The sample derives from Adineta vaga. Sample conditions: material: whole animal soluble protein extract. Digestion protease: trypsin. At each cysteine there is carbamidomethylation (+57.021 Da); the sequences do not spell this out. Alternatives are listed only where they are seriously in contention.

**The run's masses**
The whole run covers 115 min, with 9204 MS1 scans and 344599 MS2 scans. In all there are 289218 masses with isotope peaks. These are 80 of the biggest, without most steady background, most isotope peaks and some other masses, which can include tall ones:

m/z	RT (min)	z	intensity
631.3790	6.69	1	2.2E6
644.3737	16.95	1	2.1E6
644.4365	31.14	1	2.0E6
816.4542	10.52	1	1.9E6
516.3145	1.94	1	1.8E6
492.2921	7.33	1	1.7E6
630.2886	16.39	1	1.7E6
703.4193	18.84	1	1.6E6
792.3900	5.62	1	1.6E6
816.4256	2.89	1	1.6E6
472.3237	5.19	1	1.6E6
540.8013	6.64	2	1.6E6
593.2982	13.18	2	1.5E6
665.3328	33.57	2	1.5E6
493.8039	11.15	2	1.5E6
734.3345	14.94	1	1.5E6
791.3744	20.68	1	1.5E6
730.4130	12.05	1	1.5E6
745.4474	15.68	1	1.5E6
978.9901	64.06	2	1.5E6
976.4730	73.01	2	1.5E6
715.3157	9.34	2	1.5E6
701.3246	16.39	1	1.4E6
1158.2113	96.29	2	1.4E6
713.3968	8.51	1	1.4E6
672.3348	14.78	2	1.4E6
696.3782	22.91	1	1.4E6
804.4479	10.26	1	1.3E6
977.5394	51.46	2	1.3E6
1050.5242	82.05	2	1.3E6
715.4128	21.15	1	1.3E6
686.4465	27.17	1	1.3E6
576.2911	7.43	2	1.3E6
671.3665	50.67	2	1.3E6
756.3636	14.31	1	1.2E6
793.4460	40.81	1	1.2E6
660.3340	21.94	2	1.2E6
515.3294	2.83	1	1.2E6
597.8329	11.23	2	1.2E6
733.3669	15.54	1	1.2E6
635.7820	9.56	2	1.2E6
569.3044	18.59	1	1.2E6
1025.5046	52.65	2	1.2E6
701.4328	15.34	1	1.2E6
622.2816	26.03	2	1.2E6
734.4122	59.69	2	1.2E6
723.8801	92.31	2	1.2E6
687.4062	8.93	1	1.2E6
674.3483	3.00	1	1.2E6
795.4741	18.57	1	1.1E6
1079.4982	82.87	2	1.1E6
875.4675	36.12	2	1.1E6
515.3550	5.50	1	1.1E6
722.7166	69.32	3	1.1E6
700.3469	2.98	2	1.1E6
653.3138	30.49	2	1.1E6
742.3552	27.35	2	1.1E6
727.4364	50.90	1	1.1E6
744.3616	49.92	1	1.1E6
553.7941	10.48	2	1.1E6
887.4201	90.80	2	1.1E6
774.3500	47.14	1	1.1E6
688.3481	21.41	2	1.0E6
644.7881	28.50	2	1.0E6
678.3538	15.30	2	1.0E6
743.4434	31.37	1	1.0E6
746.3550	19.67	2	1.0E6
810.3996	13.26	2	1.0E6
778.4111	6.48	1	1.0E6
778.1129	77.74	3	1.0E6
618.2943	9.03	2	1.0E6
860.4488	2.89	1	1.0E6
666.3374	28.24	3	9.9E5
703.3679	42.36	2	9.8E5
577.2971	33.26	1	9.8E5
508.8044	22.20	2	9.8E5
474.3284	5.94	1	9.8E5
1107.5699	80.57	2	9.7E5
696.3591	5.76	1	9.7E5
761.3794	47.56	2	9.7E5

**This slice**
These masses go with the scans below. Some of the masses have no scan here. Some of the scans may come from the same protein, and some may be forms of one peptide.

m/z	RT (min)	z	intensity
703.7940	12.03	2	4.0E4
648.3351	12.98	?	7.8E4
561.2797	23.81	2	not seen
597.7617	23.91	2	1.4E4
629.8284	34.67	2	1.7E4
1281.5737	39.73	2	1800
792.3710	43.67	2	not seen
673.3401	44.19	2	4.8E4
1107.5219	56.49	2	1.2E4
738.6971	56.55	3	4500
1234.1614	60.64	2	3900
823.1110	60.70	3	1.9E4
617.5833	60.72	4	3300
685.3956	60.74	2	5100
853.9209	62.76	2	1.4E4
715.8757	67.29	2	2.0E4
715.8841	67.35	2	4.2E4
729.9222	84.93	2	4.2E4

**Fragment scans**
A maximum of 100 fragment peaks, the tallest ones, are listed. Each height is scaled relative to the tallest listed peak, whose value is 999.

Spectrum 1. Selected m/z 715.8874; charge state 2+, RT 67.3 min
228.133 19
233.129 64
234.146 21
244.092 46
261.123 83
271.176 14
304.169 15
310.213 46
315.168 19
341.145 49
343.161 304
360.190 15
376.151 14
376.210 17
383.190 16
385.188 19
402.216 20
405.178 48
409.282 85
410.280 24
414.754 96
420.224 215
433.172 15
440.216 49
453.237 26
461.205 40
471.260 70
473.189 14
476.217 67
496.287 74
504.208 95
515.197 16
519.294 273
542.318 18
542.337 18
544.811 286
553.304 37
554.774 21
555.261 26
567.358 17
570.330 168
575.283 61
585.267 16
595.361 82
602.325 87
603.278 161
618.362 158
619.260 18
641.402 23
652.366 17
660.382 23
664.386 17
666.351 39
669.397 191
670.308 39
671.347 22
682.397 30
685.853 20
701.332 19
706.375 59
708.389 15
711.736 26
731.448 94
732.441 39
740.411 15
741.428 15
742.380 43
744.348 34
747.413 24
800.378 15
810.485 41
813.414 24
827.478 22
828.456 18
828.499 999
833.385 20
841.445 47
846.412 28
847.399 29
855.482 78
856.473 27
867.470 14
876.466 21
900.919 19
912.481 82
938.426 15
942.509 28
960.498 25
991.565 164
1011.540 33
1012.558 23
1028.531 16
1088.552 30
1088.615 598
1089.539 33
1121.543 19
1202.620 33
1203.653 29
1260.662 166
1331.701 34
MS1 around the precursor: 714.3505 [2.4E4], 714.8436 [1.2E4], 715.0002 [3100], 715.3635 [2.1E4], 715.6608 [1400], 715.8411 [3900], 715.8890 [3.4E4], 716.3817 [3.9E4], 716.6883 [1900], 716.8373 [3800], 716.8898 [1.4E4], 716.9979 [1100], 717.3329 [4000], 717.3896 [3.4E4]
Assignment: VAGDPYPLVVWSK
Estimated confidence: 50%
Other possibilities: VAGDPYPIVVWSK (50%)
From: Ig-like domain-containing protein (XAT740_LOCUS19647, A0A814QZZ7, Adineta ricciae)
Interpreted peaks, assuming the first:
234.146 y2
420.224 y3
519.294 y4
618.362 y5
731.448 y6
828.499 y7
414.754 y7 2+
991.565 y8
496.287 y8 2+
1088.615 y9
544.811 y9 2+
1203.653 y10
602.325 y10 2+
1260.662 y11
1331.701 y12
666.351 y12 2+
228.133 b3
343.161 b4
440.216 b5
603.278 b6
813.414 b8
912.481 b9
402.216 y3-H2O
810.485 y7-H2O
585.267 b6-H2O
315.168 a4
575.283 a6
233.129 internal-PY-CO
244.092 internal-AGD
261.123 internal-PY
310.213 internal-PLV
341.145 internal-AGDP
376.151 internal-DPY
409.282 internal-PLVV
433.172 internal-GDPY
471.260 internal-PYPL
570.330 internal-PYPLV
595.361 internal-PLVVW
669.397 internal-PYPLVV
682.397 internal-PLVVWS

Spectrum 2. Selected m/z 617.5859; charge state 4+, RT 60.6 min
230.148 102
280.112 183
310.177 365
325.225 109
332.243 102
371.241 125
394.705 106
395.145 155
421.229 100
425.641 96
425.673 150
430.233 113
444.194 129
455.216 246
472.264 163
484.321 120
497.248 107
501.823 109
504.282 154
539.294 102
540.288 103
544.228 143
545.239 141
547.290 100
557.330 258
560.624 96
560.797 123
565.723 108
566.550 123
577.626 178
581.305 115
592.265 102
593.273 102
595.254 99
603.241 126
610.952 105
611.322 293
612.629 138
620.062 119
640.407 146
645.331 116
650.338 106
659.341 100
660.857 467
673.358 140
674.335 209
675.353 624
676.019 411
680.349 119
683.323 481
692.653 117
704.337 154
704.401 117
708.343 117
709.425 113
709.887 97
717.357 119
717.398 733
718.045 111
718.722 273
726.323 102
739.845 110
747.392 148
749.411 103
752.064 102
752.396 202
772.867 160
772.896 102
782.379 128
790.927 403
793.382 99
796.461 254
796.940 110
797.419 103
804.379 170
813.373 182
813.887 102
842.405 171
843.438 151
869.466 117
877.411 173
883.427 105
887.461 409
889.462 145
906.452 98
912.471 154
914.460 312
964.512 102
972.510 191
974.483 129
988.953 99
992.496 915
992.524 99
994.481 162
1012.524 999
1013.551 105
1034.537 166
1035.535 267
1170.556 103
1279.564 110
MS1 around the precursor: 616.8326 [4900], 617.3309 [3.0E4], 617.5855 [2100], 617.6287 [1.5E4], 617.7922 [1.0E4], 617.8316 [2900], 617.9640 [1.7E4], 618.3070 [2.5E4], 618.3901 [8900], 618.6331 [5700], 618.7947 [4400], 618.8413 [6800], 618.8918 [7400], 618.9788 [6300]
Assignment: TITKPVSCFIVTKPEEVIDYK
Estimated confidence: 99%
Other possibilities: -
From: Ig-like domain-containing protein (XAT740_LOCUS19647, A0A814QZZ7, Adineta ricciae)
Interpreted peaks:
310.177 y2
992.496 y8
560.797 y9 2+
611.322 y10 2+
660.857 y11 2+
717.398 y12 2+
790.927 y13 2+
914.460 y15 2+
1012.524 y17 2+
675.353 y17 3+
718.045 y18 3+
640.407 b6
887.461 b8
1034.537 b9
974.483 y8-H2O
709.425 b7-H2O
869.466 b8-H2O
1013.551 b18-NH3 2+
325.225 internal-KPV
444.194 internal-PVSC
455.216 internal-PEEV
683.323 internal-PEEVID

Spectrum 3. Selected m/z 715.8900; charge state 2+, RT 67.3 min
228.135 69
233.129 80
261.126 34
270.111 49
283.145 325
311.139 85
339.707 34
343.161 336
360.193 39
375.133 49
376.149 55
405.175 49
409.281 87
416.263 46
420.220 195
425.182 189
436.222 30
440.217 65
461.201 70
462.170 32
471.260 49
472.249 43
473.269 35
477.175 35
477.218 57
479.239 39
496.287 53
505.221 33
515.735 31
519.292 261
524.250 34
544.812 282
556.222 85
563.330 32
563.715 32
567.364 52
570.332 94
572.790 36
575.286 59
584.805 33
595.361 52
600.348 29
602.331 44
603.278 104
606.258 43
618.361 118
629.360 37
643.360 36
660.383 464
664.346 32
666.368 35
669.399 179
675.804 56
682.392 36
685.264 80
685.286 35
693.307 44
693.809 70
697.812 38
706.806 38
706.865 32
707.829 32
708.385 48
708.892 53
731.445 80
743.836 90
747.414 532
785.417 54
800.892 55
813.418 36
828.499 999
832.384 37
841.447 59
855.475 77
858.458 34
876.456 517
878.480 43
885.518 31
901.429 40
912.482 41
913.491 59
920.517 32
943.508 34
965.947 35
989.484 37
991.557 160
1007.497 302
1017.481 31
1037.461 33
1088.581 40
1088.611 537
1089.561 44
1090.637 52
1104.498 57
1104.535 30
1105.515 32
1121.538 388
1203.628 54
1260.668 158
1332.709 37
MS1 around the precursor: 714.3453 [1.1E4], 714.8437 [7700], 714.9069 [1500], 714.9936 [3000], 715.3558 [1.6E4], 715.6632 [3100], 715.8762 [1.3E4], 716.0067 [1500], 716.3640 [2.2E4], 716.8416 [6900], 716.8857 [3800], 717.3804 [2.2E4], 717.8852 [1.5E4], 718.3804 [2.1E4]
Assignment: VAGDPYPLVVWSK
Estimated confidence: 50%
Other possibilities: VAGDPYPIVVWSK (50%)
From: Ig-like domain-containing protein (XAT740_LOCUS19647, A0A814QZZ7, Adineta ricciae)
Interpreted peaks, assuming the first:
420.220 y3
519.292 y4
618.361 y5
731.445 y6
828.499 y7
991.557 y8
496.287 y8 2+
1088.611 y9
544.812 y9 2+
1203.628 y10
602.331 y10 2+
1260.668 y11
228.135 b3
343.161 b4
440.217 b5
603.278 b6
813.418 b8
912.482 b9
600.348 y5-H2O
575.286 a6
785.417 a8
270.111 internal-GDP
376.149 internal-DPY
409.281 internal-PLVV
471.260 internal-PYPL
570.332 internal-PYPLV
595.361 internal-PLVVW
669.399 internal-PYPLVV
682.392 internal-PLVVWS
Probable second peptide in the scan: YFNMESPFLQR, 2+, precursor 716.34. Ions: b2 311.139, y3 416.263, b3 425.182, b4 556.222, y4 563.330, y5 660.383, b5 685.264, y6 747.414, y7 876.456, y8 1007.497, y9 1121.538

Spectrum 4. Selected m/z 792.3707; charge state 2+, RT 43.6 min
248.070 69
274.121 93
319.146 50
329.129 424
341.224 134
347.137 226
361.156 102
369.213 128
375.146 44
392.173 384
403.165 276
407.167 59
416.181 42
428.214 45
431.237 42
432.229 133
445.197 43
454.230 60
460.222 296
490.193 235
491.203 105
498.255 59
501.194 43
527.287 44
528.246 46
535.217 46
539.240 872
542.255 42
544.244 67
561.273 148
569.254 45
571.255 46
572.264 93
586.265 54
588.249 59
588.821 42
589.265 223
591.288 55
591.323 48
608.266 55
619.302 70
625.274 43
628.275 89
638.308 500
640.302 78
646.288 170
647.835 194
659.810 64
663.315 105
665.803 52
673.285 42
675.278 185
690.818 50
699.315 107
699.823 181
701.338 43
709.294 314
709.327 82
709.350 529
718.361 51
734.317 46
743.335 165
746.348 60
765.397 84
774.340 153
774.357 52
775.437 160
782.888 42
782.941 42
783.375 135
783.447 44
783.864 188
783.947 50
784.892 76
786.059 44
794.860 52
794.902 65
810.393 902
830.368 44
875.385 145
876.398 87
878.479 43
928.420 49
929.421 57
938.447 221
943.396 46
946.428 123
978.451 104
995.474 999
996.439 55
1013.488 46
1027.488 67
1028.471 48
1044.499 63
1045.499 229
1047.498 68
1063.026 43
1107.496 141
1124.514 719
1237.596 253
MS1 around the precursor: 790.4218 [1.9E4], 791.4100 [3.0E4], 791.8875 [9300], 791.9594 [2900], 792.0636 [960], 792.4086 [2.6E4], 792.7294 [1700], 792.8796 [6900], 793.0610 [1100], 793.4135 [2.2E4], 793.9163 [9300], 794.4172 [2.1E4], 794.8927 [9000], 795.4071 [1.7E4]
Assignment: VSCLEGQTAVFGCR
Estimated confidence: 99%
Other possibilities: -
From: Ig-like domain-containing protein (XAT740_LOCUS19647, A0A814QZZ7, Adineta ricciae)
Interpreted peaks:
392.173 y3
539.240 y4
638.308 y5
709.350 y6
810.393 y7
938.447 y8
995.474 y9
1124.514 y10
1237.596 y11
619.302 y11 2+
699.315 y12 2+
347.137 b3
460.222 b4
589.265 b5
646.288 b6
774.340 b7
875.385 b8
946.428 b9
1045.499 b10
375.146 y3-NH3
978.451 y9-NH3
1107.496 y10-NH3
734.317 y13-NH3 2+
329.129 b3-H2O
571.255 b5-H2O
628.275 b6-H2O
928.420 b9-H2O
1027.488 b10-H2O
1028.471 b10-NH3
319.146 a3
432.229 a4
561.273 a5
746.348 a7
783.864 precursor-NH3 2+
248.070 internal-SC
274.121 internal-CL
361.156 internal-SCL
403.165 internal-CLE
428.214 internal-LEGQ
490.193 internal-SCLE
699.823 y12 2+ M+1
929.421 b9-H2O M+1

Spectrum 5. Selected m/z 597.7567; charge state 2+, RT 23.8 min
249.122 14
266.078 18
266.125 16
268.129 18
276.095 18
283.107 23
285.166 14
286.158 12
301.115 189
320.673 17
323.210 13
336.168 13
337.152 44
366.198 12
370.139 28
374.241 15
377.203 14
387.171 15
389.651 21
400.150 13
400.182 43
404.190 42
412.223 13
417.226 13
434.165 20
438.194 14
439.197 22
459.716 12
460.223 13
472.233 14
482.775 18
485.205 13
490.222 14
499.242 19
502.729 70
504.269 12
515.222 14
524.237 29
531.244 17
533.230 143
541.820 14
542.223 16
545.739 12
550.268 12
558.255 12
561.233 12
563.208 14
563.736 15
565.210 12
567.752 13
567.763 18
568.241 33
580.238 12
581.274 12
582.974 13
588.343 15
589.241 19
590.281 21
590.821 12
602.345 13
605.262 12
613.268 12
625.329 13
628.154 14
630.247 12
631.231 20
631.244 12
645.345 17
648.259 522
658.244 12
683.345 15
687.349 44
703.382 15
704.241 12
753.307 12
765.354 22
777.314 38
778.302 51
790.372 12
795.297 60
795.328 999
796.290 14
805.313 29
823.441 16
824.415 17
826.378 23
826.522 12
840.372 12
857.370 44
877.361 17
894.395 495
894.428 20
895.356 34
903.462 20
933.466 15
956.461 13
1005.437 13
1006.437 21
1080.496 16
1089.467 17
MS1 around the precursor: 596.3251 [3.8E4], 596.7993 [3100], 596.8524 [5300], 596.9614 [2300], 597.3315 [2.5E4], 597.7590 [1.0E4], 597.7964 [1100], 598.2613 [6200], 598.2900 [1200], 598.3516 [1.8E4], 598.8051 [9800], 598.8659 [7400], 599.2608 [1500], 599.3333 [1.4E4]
Assignment: DGQVFDENDR
Estimated confidence: 99%
Other possibilities: -
From: Ig-like domain-containing protein (XAT740_LOCUS19647, A0A814QZZ7, Adineta ricciae)
Interpreted peaks:
404.190 y3
533.230 y4
648.259 y5
795.328 y6
894.395 y7
301.115 b3
400.182 b4
515.222 y4-H2O
630.247 y5-H2O
631.231 y5-NH3
777.314 y6-H2O
778.302 y6-NH3
389.651 y6-NH3 2+
877.361 y7-NH3
1005.437 y8-NH3
502.729 y8-H2O 2+
283.107 b3-H2O
589.241 precursor-NH3 2+

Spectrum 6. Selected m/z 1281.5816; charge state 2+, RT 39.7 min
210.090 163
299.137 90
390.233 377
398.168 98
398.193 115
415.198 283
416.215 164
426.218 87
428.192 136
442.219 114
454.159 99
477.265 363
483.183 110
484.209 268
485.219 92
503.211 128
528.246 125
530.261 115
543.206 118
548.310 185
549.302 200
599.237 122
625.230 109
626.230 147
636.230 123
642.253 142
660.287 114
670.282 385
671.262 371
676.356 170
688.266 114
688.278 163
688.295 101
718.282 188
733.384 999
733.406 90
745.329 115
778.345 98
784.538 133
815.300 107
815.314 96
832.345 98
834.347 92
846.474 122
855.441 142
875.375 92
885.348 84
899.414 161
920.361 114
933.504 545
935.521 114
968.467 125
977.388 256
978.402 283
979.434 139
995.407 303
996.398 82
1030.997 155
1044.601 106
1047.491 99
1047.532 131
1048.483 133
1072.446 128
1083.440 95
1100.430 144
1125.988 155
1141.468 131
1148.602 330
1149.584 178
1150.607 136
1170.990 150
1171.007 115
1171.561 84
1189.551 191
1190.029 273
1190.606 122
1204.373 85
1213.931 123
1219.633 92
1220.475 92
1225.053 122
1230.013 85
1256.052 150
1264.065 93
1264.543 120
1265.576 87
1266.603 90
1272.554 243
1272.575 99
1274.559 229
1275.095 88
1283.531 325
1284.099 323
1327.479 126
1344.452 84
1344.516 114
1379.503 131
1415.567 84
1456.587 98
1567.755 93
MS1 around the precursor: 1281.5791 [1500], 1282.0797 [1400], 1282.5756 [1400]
Assignment: NAQTSDAGSYSCTATNSLGQASSVGK
Estimated confidence: 99%
Other possibilities: -
From: Ig-like domain-containing protein (XAT740_LOCUS19647, A0A814QZZ7, Adineta ricciae)
Interpreted peaks:
390.233 y4
477.265 y5
548.310 y6
676.356 y7
733.384 y8
846.474 y9
933.504 y10
1047.532 y11
1148.602 y12
1219.633 y13
1567.755 y16
415.198 b4
688.295 b7
832.345 b9
995.407 b10
398.168 b4-NH3
484.209 b5-H2O
599.237 b6-H2O
670.282 b7-H2O
671.262 b7-NH3
815.314 b9-NH3
977.388 b10-H2O
1272.575 precursor-H2O 2+
416.215 internal-TNSL

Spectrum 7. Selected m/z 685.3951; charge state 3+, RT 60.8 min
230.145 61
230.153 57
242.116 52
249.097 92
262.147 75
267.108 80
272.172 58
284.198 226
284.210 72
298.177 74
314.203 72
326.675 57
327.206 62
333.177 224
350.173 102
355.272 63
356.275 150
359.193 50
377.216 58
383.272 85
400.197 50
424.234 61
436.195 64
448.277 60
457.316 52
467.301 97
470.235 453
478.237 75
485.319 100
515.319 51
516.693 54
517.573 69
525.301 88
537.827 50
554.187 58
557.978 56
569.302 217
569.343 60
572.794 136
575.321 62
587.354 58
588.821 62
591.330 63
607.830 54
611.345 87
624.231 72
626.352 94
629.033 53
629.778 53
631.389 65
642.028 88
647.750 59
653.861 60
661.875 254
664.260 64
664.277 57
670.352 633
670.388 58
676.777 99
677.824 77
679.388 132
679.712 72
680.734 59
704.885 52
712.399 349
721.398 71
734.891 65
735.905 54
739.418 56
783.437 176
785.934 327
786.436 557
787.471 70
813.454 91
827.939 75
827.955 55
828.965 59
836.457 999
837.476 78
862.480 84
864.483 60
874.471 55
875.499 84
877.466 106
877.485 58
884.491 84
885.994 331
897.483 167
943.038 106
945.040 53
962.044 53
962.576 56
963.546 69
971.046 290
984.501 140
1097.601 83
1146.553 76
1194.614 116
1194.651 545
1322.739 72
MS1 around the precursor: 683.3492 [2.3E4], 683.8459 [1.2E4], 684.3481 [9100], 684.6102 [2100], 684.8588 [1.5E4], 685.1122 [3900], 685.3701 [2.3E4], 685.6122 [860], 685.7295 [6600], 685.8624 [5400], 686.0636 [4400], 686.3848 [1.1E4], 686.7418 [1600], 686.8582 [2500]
Assignment: LGLVTFTKPLSNITVHEGK
Estimated confidence: 99%
Other possibilities: -
From: Ig-like domain-containing protein (XAT740_LOCUS19647, A0A814QZZ7, Adineta ricciae)
Interpreted peaks:
333.177 y3
470.235 y4
569.302 y5
670.352 y6
783.437 y7
897.483 y8
984.501 y9
1097.601 y10
1194.651 y11
1322.739 y12
661.875 y12 2+
712.399 y13 2+
785.934 y14 2+
836.457 y15 2+
885.994 y16 2+
971.046 y18 2+
284.198 b3
383.272 b4
631.389 b6
326.675 y6-H2O 2+
588.821 y11-H2O 2+
827.939 y15-NH3 2+
877.485 y16-NH3 2+
962.044 y18-H2O 2+
355.272 a4
679.388 precursor-H2O 3+
679.712 precursor-NH3 3+
249.097 internal-HE-H2O
267.108 internal-HE
298.177 internal-PLS
327.206 internal-TKP
350.173 internal-TFT
377.216 internal-FTK
525.301 internal-PLSNI
626.352 internal-PLSNIT
786.436 y14 2+ M+1

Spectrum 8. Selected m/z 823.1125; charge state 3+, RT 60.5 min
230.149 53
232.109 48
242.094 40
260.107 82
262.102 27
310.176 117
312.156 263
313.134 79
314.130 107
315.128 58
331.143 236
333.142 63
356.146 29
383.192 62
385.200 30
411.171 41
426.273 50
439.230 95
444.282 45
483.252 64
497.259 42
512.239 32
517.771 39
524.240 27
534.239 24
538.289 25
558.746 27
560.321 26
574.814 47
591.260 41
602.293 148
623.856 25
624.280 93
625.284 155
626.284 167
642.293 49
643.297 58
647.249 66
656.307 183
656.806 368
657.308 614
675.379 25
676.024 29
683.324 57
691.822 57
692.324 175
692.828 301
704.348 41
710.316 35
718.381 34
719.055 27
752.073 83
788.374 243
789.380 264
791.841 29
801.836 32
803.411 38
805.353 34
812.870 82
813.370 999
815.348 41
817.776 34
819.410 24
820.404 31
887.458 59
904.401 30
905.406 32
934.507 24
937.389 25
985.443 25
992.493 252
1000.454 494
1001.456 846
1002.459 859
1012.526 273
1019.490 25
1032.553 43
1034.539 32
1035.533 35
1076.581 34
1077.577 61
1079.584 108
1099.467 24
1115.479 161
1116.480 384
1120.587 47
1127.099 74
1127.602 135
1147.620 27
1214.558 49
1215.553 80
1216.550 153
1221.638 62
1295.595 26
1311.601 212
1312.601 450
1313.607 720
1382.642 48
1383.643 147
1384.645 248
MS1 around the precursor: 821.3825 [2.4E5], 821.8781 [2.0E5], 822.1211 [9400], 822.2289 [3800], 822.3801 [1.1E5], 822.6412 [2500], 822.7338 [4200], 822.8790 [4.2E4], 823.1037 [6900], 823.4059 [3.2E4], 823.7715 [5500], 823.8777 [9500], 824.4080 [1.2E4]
Same neutral mass as scan 2, at another charge and at about the same time. Shared peaks include that scan's b8, b9, y2, y8 and y17 2+.
Assignment: TITKPVSCFIVTKPEEVIDYK
Estimated confidence: 90%
Other possibilities: -
From: Ig-like domain-containing protein (XAT740_LOCUS19647, A0A814QZZ7, Adineta ricciae)
Interpreted peaks:
310.176 y2
538.289 y4
992.493 y8
1120.587 y9
1221.638 y10
1012.526 y17 2+
1076.581 y18 2+
1127.099 y19 2+
444.282 b4
887.458 b8
1034.539 b9
517.771 b9 2+
1147.620 b10
623.856 b11 2+
1079.584 b19 2+
426.273 b4-H2O
1127.602 y19 2+ M+1

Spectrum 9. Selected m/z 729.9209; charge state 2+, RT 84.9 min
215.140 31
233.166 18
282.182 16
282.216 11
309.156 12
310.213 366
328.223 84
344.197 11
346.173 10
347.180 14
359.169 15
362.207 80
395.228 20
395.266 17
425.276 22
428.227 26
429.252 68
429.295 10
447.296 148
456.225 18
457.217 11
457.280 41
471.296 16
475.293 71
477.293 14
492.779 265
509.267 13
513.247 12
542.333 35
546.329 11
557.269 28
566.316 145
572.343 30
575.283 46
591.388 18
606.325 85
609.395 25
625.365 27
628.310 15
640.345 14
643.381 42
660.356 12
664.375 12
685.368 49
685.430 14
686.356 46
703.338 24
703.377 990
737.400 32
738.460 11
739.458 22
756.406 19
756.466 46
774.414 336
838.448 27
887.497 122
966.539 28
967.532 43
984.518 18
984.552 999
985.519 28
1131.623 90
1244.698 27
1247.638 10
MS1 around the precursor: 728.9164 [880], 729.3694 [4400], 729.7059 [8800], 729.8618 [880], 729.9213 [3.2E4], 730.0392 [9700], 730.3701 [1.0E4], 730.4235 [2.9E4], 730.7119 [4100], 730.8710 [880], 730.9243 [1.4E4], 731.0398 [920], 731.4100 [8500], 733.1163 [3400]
Assignment: LTLFPLAPPNFTK
Estimated confidence: 99%
Other possibilities: -
From: Ig-like domain-containing protein (XAT740_LOCUS19647, A0A814QZZ7, Adineta ricciae)
Interpreted peaks:
395.228 y3
509.267 y4
606.325 y5
703.377 y6
774.414 y7
887.497 y8
984.552 y9
492.779 y9 2+
1131.623 y10
566.316 y10 2+
1244.698 y11
215.140 b2
328.223 b3
475.293 b4
572.343 b5
685.430 b6
756.466 b7
685.368 y6-H2O
686.356 y6-NH3
756.406 y7-H2O
966.539 y9-H2O
967.532 y9-NH3
664.375 y12-H2O 2+
310.213 b3-H2O
457.280 b4-H2O
738.460 b7-H2O
447.296 a4
282.182 internal-PLA
309.156 internal-PPN
344.197 internal-TLF-H2O
359.169 internal-PNF
362.207 internal-TLF
429.252 internal-FPLA
456.225 internal-PPNF
471.296 internal-LFPL
557.269 internal-PPNFT

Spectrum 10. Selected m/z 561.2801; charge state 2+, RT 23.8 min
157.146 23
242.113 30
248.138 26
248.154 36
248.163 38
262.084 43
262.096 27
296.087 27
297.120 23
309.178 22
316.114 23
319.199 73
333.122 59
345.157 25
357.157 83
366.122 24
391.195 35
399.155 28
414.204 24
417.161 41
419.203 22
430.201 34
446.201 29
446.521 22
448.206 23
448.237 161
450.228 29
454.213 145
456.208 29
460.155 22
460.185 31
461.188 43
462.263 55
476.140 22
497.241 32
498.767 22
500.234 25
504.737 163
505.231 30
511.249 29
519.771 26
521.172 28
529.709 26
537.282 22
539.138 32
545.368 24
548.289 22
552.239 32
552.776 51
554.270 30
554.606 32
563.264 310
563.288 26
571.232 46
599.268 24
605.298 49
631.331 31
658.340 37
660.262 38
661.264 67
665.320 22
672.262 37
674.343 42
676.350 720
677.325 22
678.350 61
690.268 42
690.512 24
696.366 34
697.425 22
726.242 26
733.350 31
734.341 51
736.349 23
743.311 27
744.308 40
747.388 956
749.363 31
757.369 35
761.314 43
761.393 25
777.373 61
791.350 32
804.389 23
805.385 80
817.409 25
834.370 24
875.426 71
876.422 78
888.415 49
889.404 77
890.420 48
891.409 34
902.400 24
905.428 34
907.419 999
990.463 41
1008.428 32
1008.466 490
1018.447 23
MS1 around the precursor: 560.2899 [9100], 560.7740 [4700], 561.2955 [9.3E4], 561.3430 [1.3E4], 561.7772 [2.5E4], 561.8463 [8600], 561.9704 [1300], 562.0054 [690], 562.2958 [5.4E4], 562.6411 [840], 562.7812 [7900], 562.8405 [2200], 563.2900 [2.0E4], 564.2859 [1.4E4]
Assignment: ITCAIDEATK
Estimated confidence: 50%
Other possibilities: ITCALDEATK (50%)
From: Ig-like domain-containing protein (XAT740_LOCUS19647, A0A814QZZ7, Adineta ricciae)
Interpreted peaks, assuming the first:
248.163 y2
319.199 y3
448.237 y4
563.264 y5
676.350 y6
747.388 y7
907.419 y8
454.213 y8 2+
1008.466 y9
504.737 y9 2+
658.340 y6-H2O
889.404 y8-H2O
990.463 y9-H2O
357.157 b3-H2O
262.084 internal-TC
316.114 internal-DEA
333.122 internal-TCA
345.157 internal-CAI
417.161 internal-DEAT
460.185 internal-CAID

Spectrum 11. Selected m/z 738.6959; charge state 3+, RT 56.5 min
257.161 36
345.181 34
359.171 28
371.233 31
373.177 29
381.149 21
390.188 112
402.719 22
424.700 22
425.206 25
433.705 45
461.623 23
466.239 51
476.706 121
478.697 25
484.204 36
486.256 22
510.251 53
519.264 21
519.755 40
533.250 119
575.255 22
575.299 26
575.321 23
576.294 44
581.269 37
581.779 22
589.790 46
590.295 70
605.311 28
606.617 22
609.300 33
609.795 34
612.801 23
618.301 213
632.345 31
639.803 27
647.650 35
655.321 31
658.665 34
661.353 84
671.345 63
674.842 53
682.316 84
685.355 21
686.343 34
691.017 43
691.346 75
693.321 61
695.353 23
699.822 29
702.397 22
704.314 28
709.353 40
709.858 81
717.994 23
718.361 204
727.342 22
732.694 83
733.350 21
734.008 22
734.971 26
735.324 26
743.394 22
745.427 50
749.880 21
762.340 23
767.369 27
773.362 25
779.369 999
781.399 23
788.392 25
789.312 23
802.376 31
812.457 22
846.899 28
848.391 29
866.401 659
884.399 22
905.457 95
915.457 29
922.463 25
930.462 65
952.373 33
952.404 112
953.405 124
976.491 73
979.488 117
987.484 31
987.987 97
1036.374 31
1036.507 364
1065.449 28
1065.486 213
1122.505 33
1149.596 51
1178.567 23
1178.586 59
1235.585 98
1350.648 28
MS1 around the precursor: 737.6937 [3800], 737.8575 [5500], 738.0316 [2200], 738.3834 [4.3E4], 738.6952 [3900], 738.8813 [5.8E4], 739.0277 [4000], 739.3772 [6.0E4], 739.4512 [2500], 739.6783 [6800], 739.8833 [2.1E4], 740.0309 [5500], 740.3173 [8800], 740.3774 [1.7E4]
Assignment: TYDKGQSGDLLGLSPTDYAGR
Estimated confidence: 99%
Other possibilities: -
From: Ig-like domain-containing protein (XAT740_LOCUS19647, A0A814QZZ7, Adineta ricciae)
Interpreted peaks:
466.239 y4
581.269 y5
682.316 y6
779.369 y7
390.188 y7 2+
866.401 y8
433.705 y8 2+
979.488 y9
1036.507 y10
1149.596 y11
575.299 y11 2+
693.321 b6
952.404 b9
476.706 b9 2+
1065.486 b10
533.250 b10 2+
1178.567 b11
589.790 b11 2+
1235.585 b12
618.301 b12 2+
674.842 b13 2+
718.361 b14 2+
848.391 y8-H2O
424.700 y8-H2O 2+
762.340 b7-H2O
609.300 b12-H2O 2+
709.353 b14-H2O 2+
732.694 precursor-H2O 3+
953.405 b9 M+1

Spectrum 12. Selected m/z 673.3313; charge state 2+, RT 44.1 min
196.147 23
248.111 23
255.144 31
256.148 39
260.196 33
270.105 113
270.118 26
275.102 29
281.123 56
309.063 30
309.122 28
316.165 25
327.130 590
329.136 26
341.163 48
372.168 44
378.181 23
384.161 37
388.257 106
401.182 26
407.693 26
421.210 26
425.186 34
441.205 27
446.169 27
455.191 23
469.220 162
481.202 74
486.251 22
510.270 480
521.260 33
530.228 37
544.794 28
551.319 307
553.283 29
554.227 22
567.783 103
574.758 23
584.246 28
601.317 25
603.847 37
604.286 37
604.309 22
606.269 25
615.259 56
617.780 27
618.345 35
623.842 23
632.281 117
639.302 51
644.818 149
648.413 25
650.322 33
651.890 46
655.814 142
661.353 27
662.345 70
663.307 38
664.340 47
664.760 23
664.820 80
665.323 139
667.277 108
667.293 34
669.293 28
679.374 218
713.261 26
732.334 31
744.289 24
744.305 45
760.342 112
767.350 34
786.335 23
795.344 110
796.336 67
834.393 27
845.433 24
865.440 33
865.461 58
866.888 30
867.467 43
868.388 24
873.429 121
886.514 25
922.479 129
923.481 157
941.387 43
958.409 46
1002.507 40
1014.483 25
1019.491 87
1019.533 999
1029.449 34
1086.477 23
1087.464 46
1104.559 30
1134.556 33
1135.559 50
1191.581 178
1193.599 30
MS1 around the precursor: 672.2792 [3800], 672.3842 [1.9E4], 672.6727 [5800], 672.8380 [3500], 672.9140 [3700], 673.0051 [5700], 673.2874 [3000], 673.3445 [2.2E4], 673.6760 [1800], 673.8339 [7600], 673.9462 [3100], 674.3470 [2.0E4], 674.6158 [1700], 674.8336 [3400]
Assignment: GPGDPGWQYQLK
Estimated confidence: 99%
Other possibilities: -
From: Ig-like domain-containing protein (XAT740_LOCUS19647, A0A814QZZ7, Adineta ricciae) (or a close relative)
Interpreted peaks:
260.196 y2
388.257 y3
551.319 y4
679.374 y5
865.461 y6
922.479 y7
1019.533 y8
510.270 y8 2+
1134.556 y9
567.783 y9 2+
1191.581 y10
644.818 y11 2+
327.130 b4
481.202 b6
667.277 b7
795.344 b8
958.409 b9
1086.477 b10
662.345 y5-NH3
1002.507 y8-NH3
309.122 b4-H2O
941.387 b9-NH3
767.350 a8
664.820 precursor-NH3 2+
341.163 internal-PGW
372.168 internal-GWQ
469.220 internal-PGWQ
606.269 internal-WQYQ
632.281 internal-PGWQY
760.342 internal-PGWQYQ

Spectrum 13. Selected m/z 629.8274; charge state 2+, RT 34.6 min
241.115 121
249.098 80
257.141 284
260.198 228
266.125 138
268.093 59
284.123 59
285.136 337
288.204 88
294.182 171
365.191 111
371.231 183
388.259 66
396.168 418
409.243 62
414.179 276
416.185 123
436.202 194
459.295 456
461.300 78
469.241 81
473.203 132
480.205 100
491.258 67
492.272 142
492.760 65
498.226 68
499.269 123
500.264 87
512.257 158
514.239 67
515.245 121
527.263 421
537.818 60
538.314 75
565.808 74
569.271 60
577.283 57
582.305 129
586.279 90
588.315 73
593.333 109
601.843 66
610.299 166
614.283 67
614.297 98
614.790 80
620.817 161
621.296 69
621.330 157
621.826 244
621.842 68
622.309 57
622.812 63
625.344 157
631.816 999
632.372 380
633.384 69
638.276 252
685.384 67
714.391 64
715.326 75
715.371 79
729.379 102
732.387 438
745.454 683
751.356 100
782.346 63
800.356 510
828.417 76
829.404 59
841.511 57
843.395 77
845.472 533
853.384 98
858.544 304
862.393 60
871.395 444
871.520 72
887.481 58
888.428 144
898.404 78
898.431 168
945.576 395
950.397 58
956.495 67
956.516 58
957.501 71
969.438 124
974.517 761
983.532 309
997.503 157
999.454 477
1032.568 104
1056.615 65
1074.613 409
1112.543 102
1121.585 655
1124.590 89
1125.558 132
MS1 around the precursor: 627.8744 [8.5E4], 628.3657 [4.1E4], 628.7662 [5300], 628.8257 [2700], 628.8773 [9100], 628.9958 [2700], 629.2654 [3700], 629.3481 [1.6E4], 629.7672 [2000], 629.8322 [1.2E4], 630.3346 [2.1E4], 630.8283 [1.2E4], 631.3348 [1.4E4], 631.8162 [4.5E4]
Assignment: HFELTGDAQLK
Estimated confidence: 99%
Other possibilities: -
From: Ig-like domain-containing protein (XAT740_LOCUS19647, A0A814QZZ7, Adineta ricciae)
Interpreted peaks:
260.198 y2
388.259 y3
459.295 y4
732.387 y7
845.472 y8
974.517 y9
1121.585 y10
285.136 b2
414.179 b3
527.263 b4
800.356 b7
871.395 b8
436.202 b8 2+
999.454 b9
1112.543 b10
371.231 y3-NH3
715.371 y7-NH3
956.495 y9-H2O
957.501 y9-NH3
396.168 b3-H2O
610.299 b5-H2O
782.346 b7-H2O
853.384 b8-H2O
257.141 a2
499.269 a4
620.817 precursor-H2O 2+

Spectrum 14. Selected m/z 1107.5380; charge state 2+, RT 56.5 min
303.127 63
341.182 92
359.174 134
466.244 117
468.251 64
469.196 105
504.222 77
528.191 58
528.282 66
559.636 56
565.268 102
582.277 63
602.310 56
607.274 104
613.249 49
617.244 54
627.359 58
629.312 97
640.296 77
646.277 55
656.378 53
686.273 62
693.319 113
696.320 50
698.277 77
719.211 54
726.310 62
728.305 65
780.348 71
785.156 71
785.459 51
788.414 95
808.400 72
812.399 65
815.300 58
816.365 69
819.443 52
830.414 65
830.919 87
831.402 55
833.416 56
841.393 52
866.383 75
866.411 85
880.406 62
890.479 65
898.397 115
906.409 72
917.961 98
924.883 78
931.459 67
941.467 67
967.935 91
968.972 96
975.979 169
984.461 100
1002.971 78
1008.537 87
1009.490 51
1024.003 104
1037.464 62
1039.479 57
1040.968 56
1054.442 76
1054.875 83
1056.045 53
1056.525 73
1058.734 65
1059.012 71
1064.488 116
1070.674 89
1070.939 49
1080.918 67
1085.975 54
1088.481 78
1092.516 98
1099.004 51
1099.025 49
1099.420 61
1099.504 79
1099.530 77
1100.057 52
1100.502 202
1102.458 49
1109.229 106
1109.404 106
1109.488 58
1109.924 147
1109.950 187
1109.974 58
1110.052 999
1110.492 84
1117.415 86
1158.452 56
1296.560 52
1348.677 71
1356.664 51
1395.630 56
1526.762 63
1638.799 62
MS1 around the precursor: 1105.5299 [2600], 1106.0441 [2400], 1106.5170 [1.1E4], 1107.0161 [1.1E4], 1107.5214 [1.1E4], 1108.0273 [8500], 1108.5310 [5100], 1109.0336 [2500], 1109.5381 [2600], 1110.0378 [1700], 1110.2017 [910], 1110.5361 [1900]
The same neutral mass as scan 11, in a different charge state and at about the same time. Recurring here: that scan's b6, y4 and y8.
Assignment: TYDKGQSGDLLGLSPTDYAGR
Estimated confidence: 90%
Other possibilities: -
From: Ig-like domain-containing protein (XAT740_LOCUS19647, A0A814QZZ7, Adineta ricciae)
Interpreted peaks:
466.244 y4
866.411 y8
917.961 y18 2+
565.268 b5
693.319 b6
780.348 b7
1348.677 b13
808.400 b16-H2O 2+
1099.025 precursor-NH3 2+
1099.530 precursor-NH3 2+ M+1

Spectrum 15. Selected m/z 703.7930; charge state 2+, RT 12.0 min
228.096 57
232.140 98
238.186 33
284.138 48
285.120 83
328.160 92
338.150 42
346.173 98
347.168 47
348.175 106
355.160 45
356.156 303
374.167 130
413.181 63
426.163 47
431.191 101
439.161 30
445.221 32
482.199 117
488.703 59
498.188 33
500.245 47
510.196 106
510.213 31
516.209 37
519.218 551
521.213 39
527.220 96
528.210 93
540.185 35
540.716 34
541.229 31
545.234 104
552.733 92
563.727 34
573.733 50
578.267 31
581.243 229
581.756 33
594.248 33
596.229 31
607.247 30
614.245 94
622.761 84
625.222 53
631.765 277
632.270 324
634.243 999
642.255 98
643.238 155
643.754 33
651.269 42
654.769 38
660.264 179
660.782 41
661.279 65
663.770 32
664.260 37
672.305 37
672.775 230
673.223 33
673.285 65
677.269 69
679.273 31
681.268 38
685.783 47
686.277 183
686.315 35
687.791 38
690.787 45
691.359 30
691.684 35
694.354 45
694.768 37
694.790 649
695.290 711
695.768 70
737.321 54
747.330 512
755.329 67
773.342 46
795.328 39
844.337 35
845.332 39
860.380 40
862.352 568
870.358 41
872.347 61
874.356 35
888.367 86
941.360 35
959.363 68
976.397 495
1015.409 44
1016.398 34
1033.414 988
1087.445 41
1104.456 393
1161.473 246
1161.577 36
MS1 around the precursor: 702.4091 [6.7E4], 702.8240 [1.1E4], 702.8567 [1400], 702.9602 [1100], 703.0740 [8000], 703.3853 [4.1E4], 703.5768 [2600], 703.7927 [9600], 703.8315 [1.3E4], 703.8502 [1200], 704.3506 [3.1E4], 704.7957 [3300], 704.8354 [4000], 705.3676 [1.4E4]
Assignment: SGTGAGNDLDGDDGR
Estimated confidence: 75%
Other possibilities: other (25%)
Interpreted peaks:
232.140 y2
347.168 y3
519.218 y5
634.243 y6
747.330 y7
862.352 y8
976.397 y9
488.703 y9 2+
1033.414 y10
1104.456 y11
552.733 y11 2+
1161.473 y12
581.243 y12 2+
631.765 y13 2+
374.167 b5
431.191 b6
545.234 b7
660.264 b8
773.342 b9
888.367 b10
844.337 y8-H2O
845.332 y8-NH3
959.363 y9-NH3
1015.409 y10-H2O
1016.398 y10-NH3
1087.445 y11-NH3
622.761 y13-H2O 2+
651.269 y14-H2O 2+
228.096 b3-H2O
285.120 b4-H2O
356.156 b5-H2O
413.181 b6-H2O
527.220 b7-H2O
528.210 b7-NH3
642.255 b8-H2O
643.238 b8-NH3
755.329 b9-H2O
870.358 b10-H2O
346.173 a5
860.380 a10
694.790 precursor-H2O 2+
695.290 precursor-NH3 2+
632.270 y13 2+ M+1

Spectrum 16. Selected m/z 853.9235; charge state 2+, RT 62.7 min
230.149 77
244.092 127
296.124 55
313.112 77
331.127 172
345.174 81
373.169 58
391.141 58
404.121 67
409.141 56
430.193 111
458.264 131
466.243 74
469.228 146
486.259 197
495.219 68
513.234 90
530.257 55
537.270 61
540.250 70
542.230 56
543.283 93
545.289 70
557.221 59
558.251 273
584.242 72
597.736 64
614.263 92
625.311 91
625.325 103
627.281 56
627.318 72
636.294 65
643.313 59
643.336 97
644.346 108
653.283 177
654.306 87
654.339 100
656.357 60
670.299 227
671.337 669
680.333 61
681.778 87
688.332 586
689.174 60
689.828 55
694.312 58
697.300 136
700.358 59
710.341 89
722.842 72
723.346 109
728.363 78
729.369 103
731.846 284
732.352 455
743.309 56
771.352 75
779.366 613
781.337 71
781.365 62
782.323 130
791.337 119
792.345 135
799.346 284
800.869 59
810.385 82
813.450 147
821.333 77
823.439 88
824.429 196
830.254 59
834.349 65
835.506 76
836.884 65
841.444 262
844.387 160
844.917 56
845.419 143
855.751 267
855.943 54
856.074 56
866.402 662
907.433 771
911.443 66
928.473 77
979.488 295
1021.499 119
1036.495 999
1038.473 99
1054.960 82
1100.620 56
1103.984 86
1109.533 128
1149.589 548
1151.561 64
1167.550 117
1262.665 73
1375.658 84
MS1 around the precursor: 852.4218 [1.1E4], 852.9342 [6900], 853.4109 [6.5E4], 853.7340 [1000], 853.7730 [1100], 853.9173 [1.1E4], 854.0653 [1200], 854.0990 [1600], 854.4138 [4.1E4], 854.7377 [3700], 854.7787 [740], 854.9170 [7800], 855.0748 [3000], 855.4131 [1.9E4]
Against scan 14, the neutral mass is about 507.23 Da lighter. Shared peaks include that scan's y4 and y8. Moved by the same mass: that scan's b13 to 841.444 (b9 here).
Assignment: GQSGDLLGLSPTDYAGR
Estimated confidence: 90%
Other possibilities: -
From: Ig-like domain-containing protein (XAT740_LOCUS19647, A0A814QZZ7, Adineta ricciae)
Interpreted peaks:
466.243 y4
779.366 y7
866.402 y8
979.488 y9
1036.495 y10
1149.589 y11
1262.665 y12
558.251 b6
671.337 b7
728.363 b8
841.444 b9
928.473 b10
313.112 b4-NH3
540.250 b6-H2O
654.306 b7-NH3
710.341 b8-H2O
823.439 b9-H2O
824.429 b9-NH3
911.443 b10-NH3
1109.533 b12-NH3
530.257 a6
700.358 a8
813.450 a9
844.917 precursor-H2O 2+
845.419 precursor-NH3 2+
373.169 internal-SGDL
Probable second peptide in the scan: DQSPELEPLCNEFK, 2+, precursor 853.39. Ions: b2 244.092, b3 331.127, y4 537.270, b5 557.221, y5 697.300, b7 799.346, y6 810.385, y7 907.433, y11 1375.658

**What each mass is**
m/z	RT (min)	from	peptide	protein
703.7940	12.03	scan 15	SGTGAGNDLDGDDGR (uncertain)	-
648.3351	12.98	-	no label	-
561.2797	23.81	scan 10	ITCAIDEATK (I or L uncertain)	Ig-like domain-containing protein (A0A814QZZ7)
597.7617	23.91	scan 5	DGQVFDENDR	Ig-like domain-containing protein (A0A814QZZ7)
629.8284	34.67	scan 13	HFELTGDAQLK	Ig-like domain-containing protein (A0A814QZZ7)
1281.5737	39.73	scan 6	NAQTSDAGSYSCTATNSLGQASSVGK	Ig-like domain-containing protein (A0A814QZZ7)
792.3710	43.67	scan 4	VSCLEGQTAVFGCR	Ig-like domain-containing protein (A0A814QZZ7)
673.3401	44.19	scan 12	GPGDPGWQYQLK	Ig-like domain-containing protein (A0A814QZZ7) (or a close relative)
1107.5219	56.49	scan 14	TYDKGQSGDLLGLSPTDYAGR	Ig-like domain-containing protein (A0A814QZZ7)
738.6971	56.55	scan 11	TYDKGQSGDLLGLSPTDYAGR	Ig-like domain-containing protein (A0A814QZZ7)
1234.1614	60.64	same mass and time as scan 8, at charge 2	TITKPVSCFIVTKPEEVIDYK	Ig-like domain-containing protein (A0A814QZZ7)
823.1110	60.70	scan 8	TITKPVSCFIVTKPEEVIDYK	Ig-like domain-containing protein (A0A814QZZ7)
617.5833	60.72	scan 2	TITKPVSCFIVTKPEEVIDYK	Ig-like domain-containing protein (A0A814QZZ7)
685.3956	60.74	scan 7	LGLVTFTKPLSNITVHEGK	Ig-like domain-containing protein (A0A814QZZ7)
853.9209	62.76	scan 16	GQSGDLLGLSPTDYAGR	Ig-like domain-containing protein (A0A814QZZ7)
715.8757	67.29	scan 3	VAGDPYPLVVWSK (I or L uncertain)	Ig-like domain-containing protein (A0A814QZZ7)
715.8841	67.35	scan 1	VAGDPYPLVVWSK (I or L uncertain)	Ig-like domain-containing protein (A0A814QZZ7)
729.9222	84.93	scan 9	LTLFPLAPPNFTK	Ig-like domain-containing protein (A0A814QZZ7)

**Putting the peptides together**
- Scans 1, 2, 3, 4, 5, 6, 7, 8, 9, 10, 11, 12, 13, 14 and 16: 12 peptides of Ig-like domain-containing protein (XAT740_LOCUS19647, A0A814QZZ7, Adineta ricciae). These scans cover residues 1976-2014, 2046-2055, 2115-2141, 2190-2210, 2241-2284, 2320-2338 and 2392-2401 of its 6079 residues. 1 of the peptides could also come from a close relative.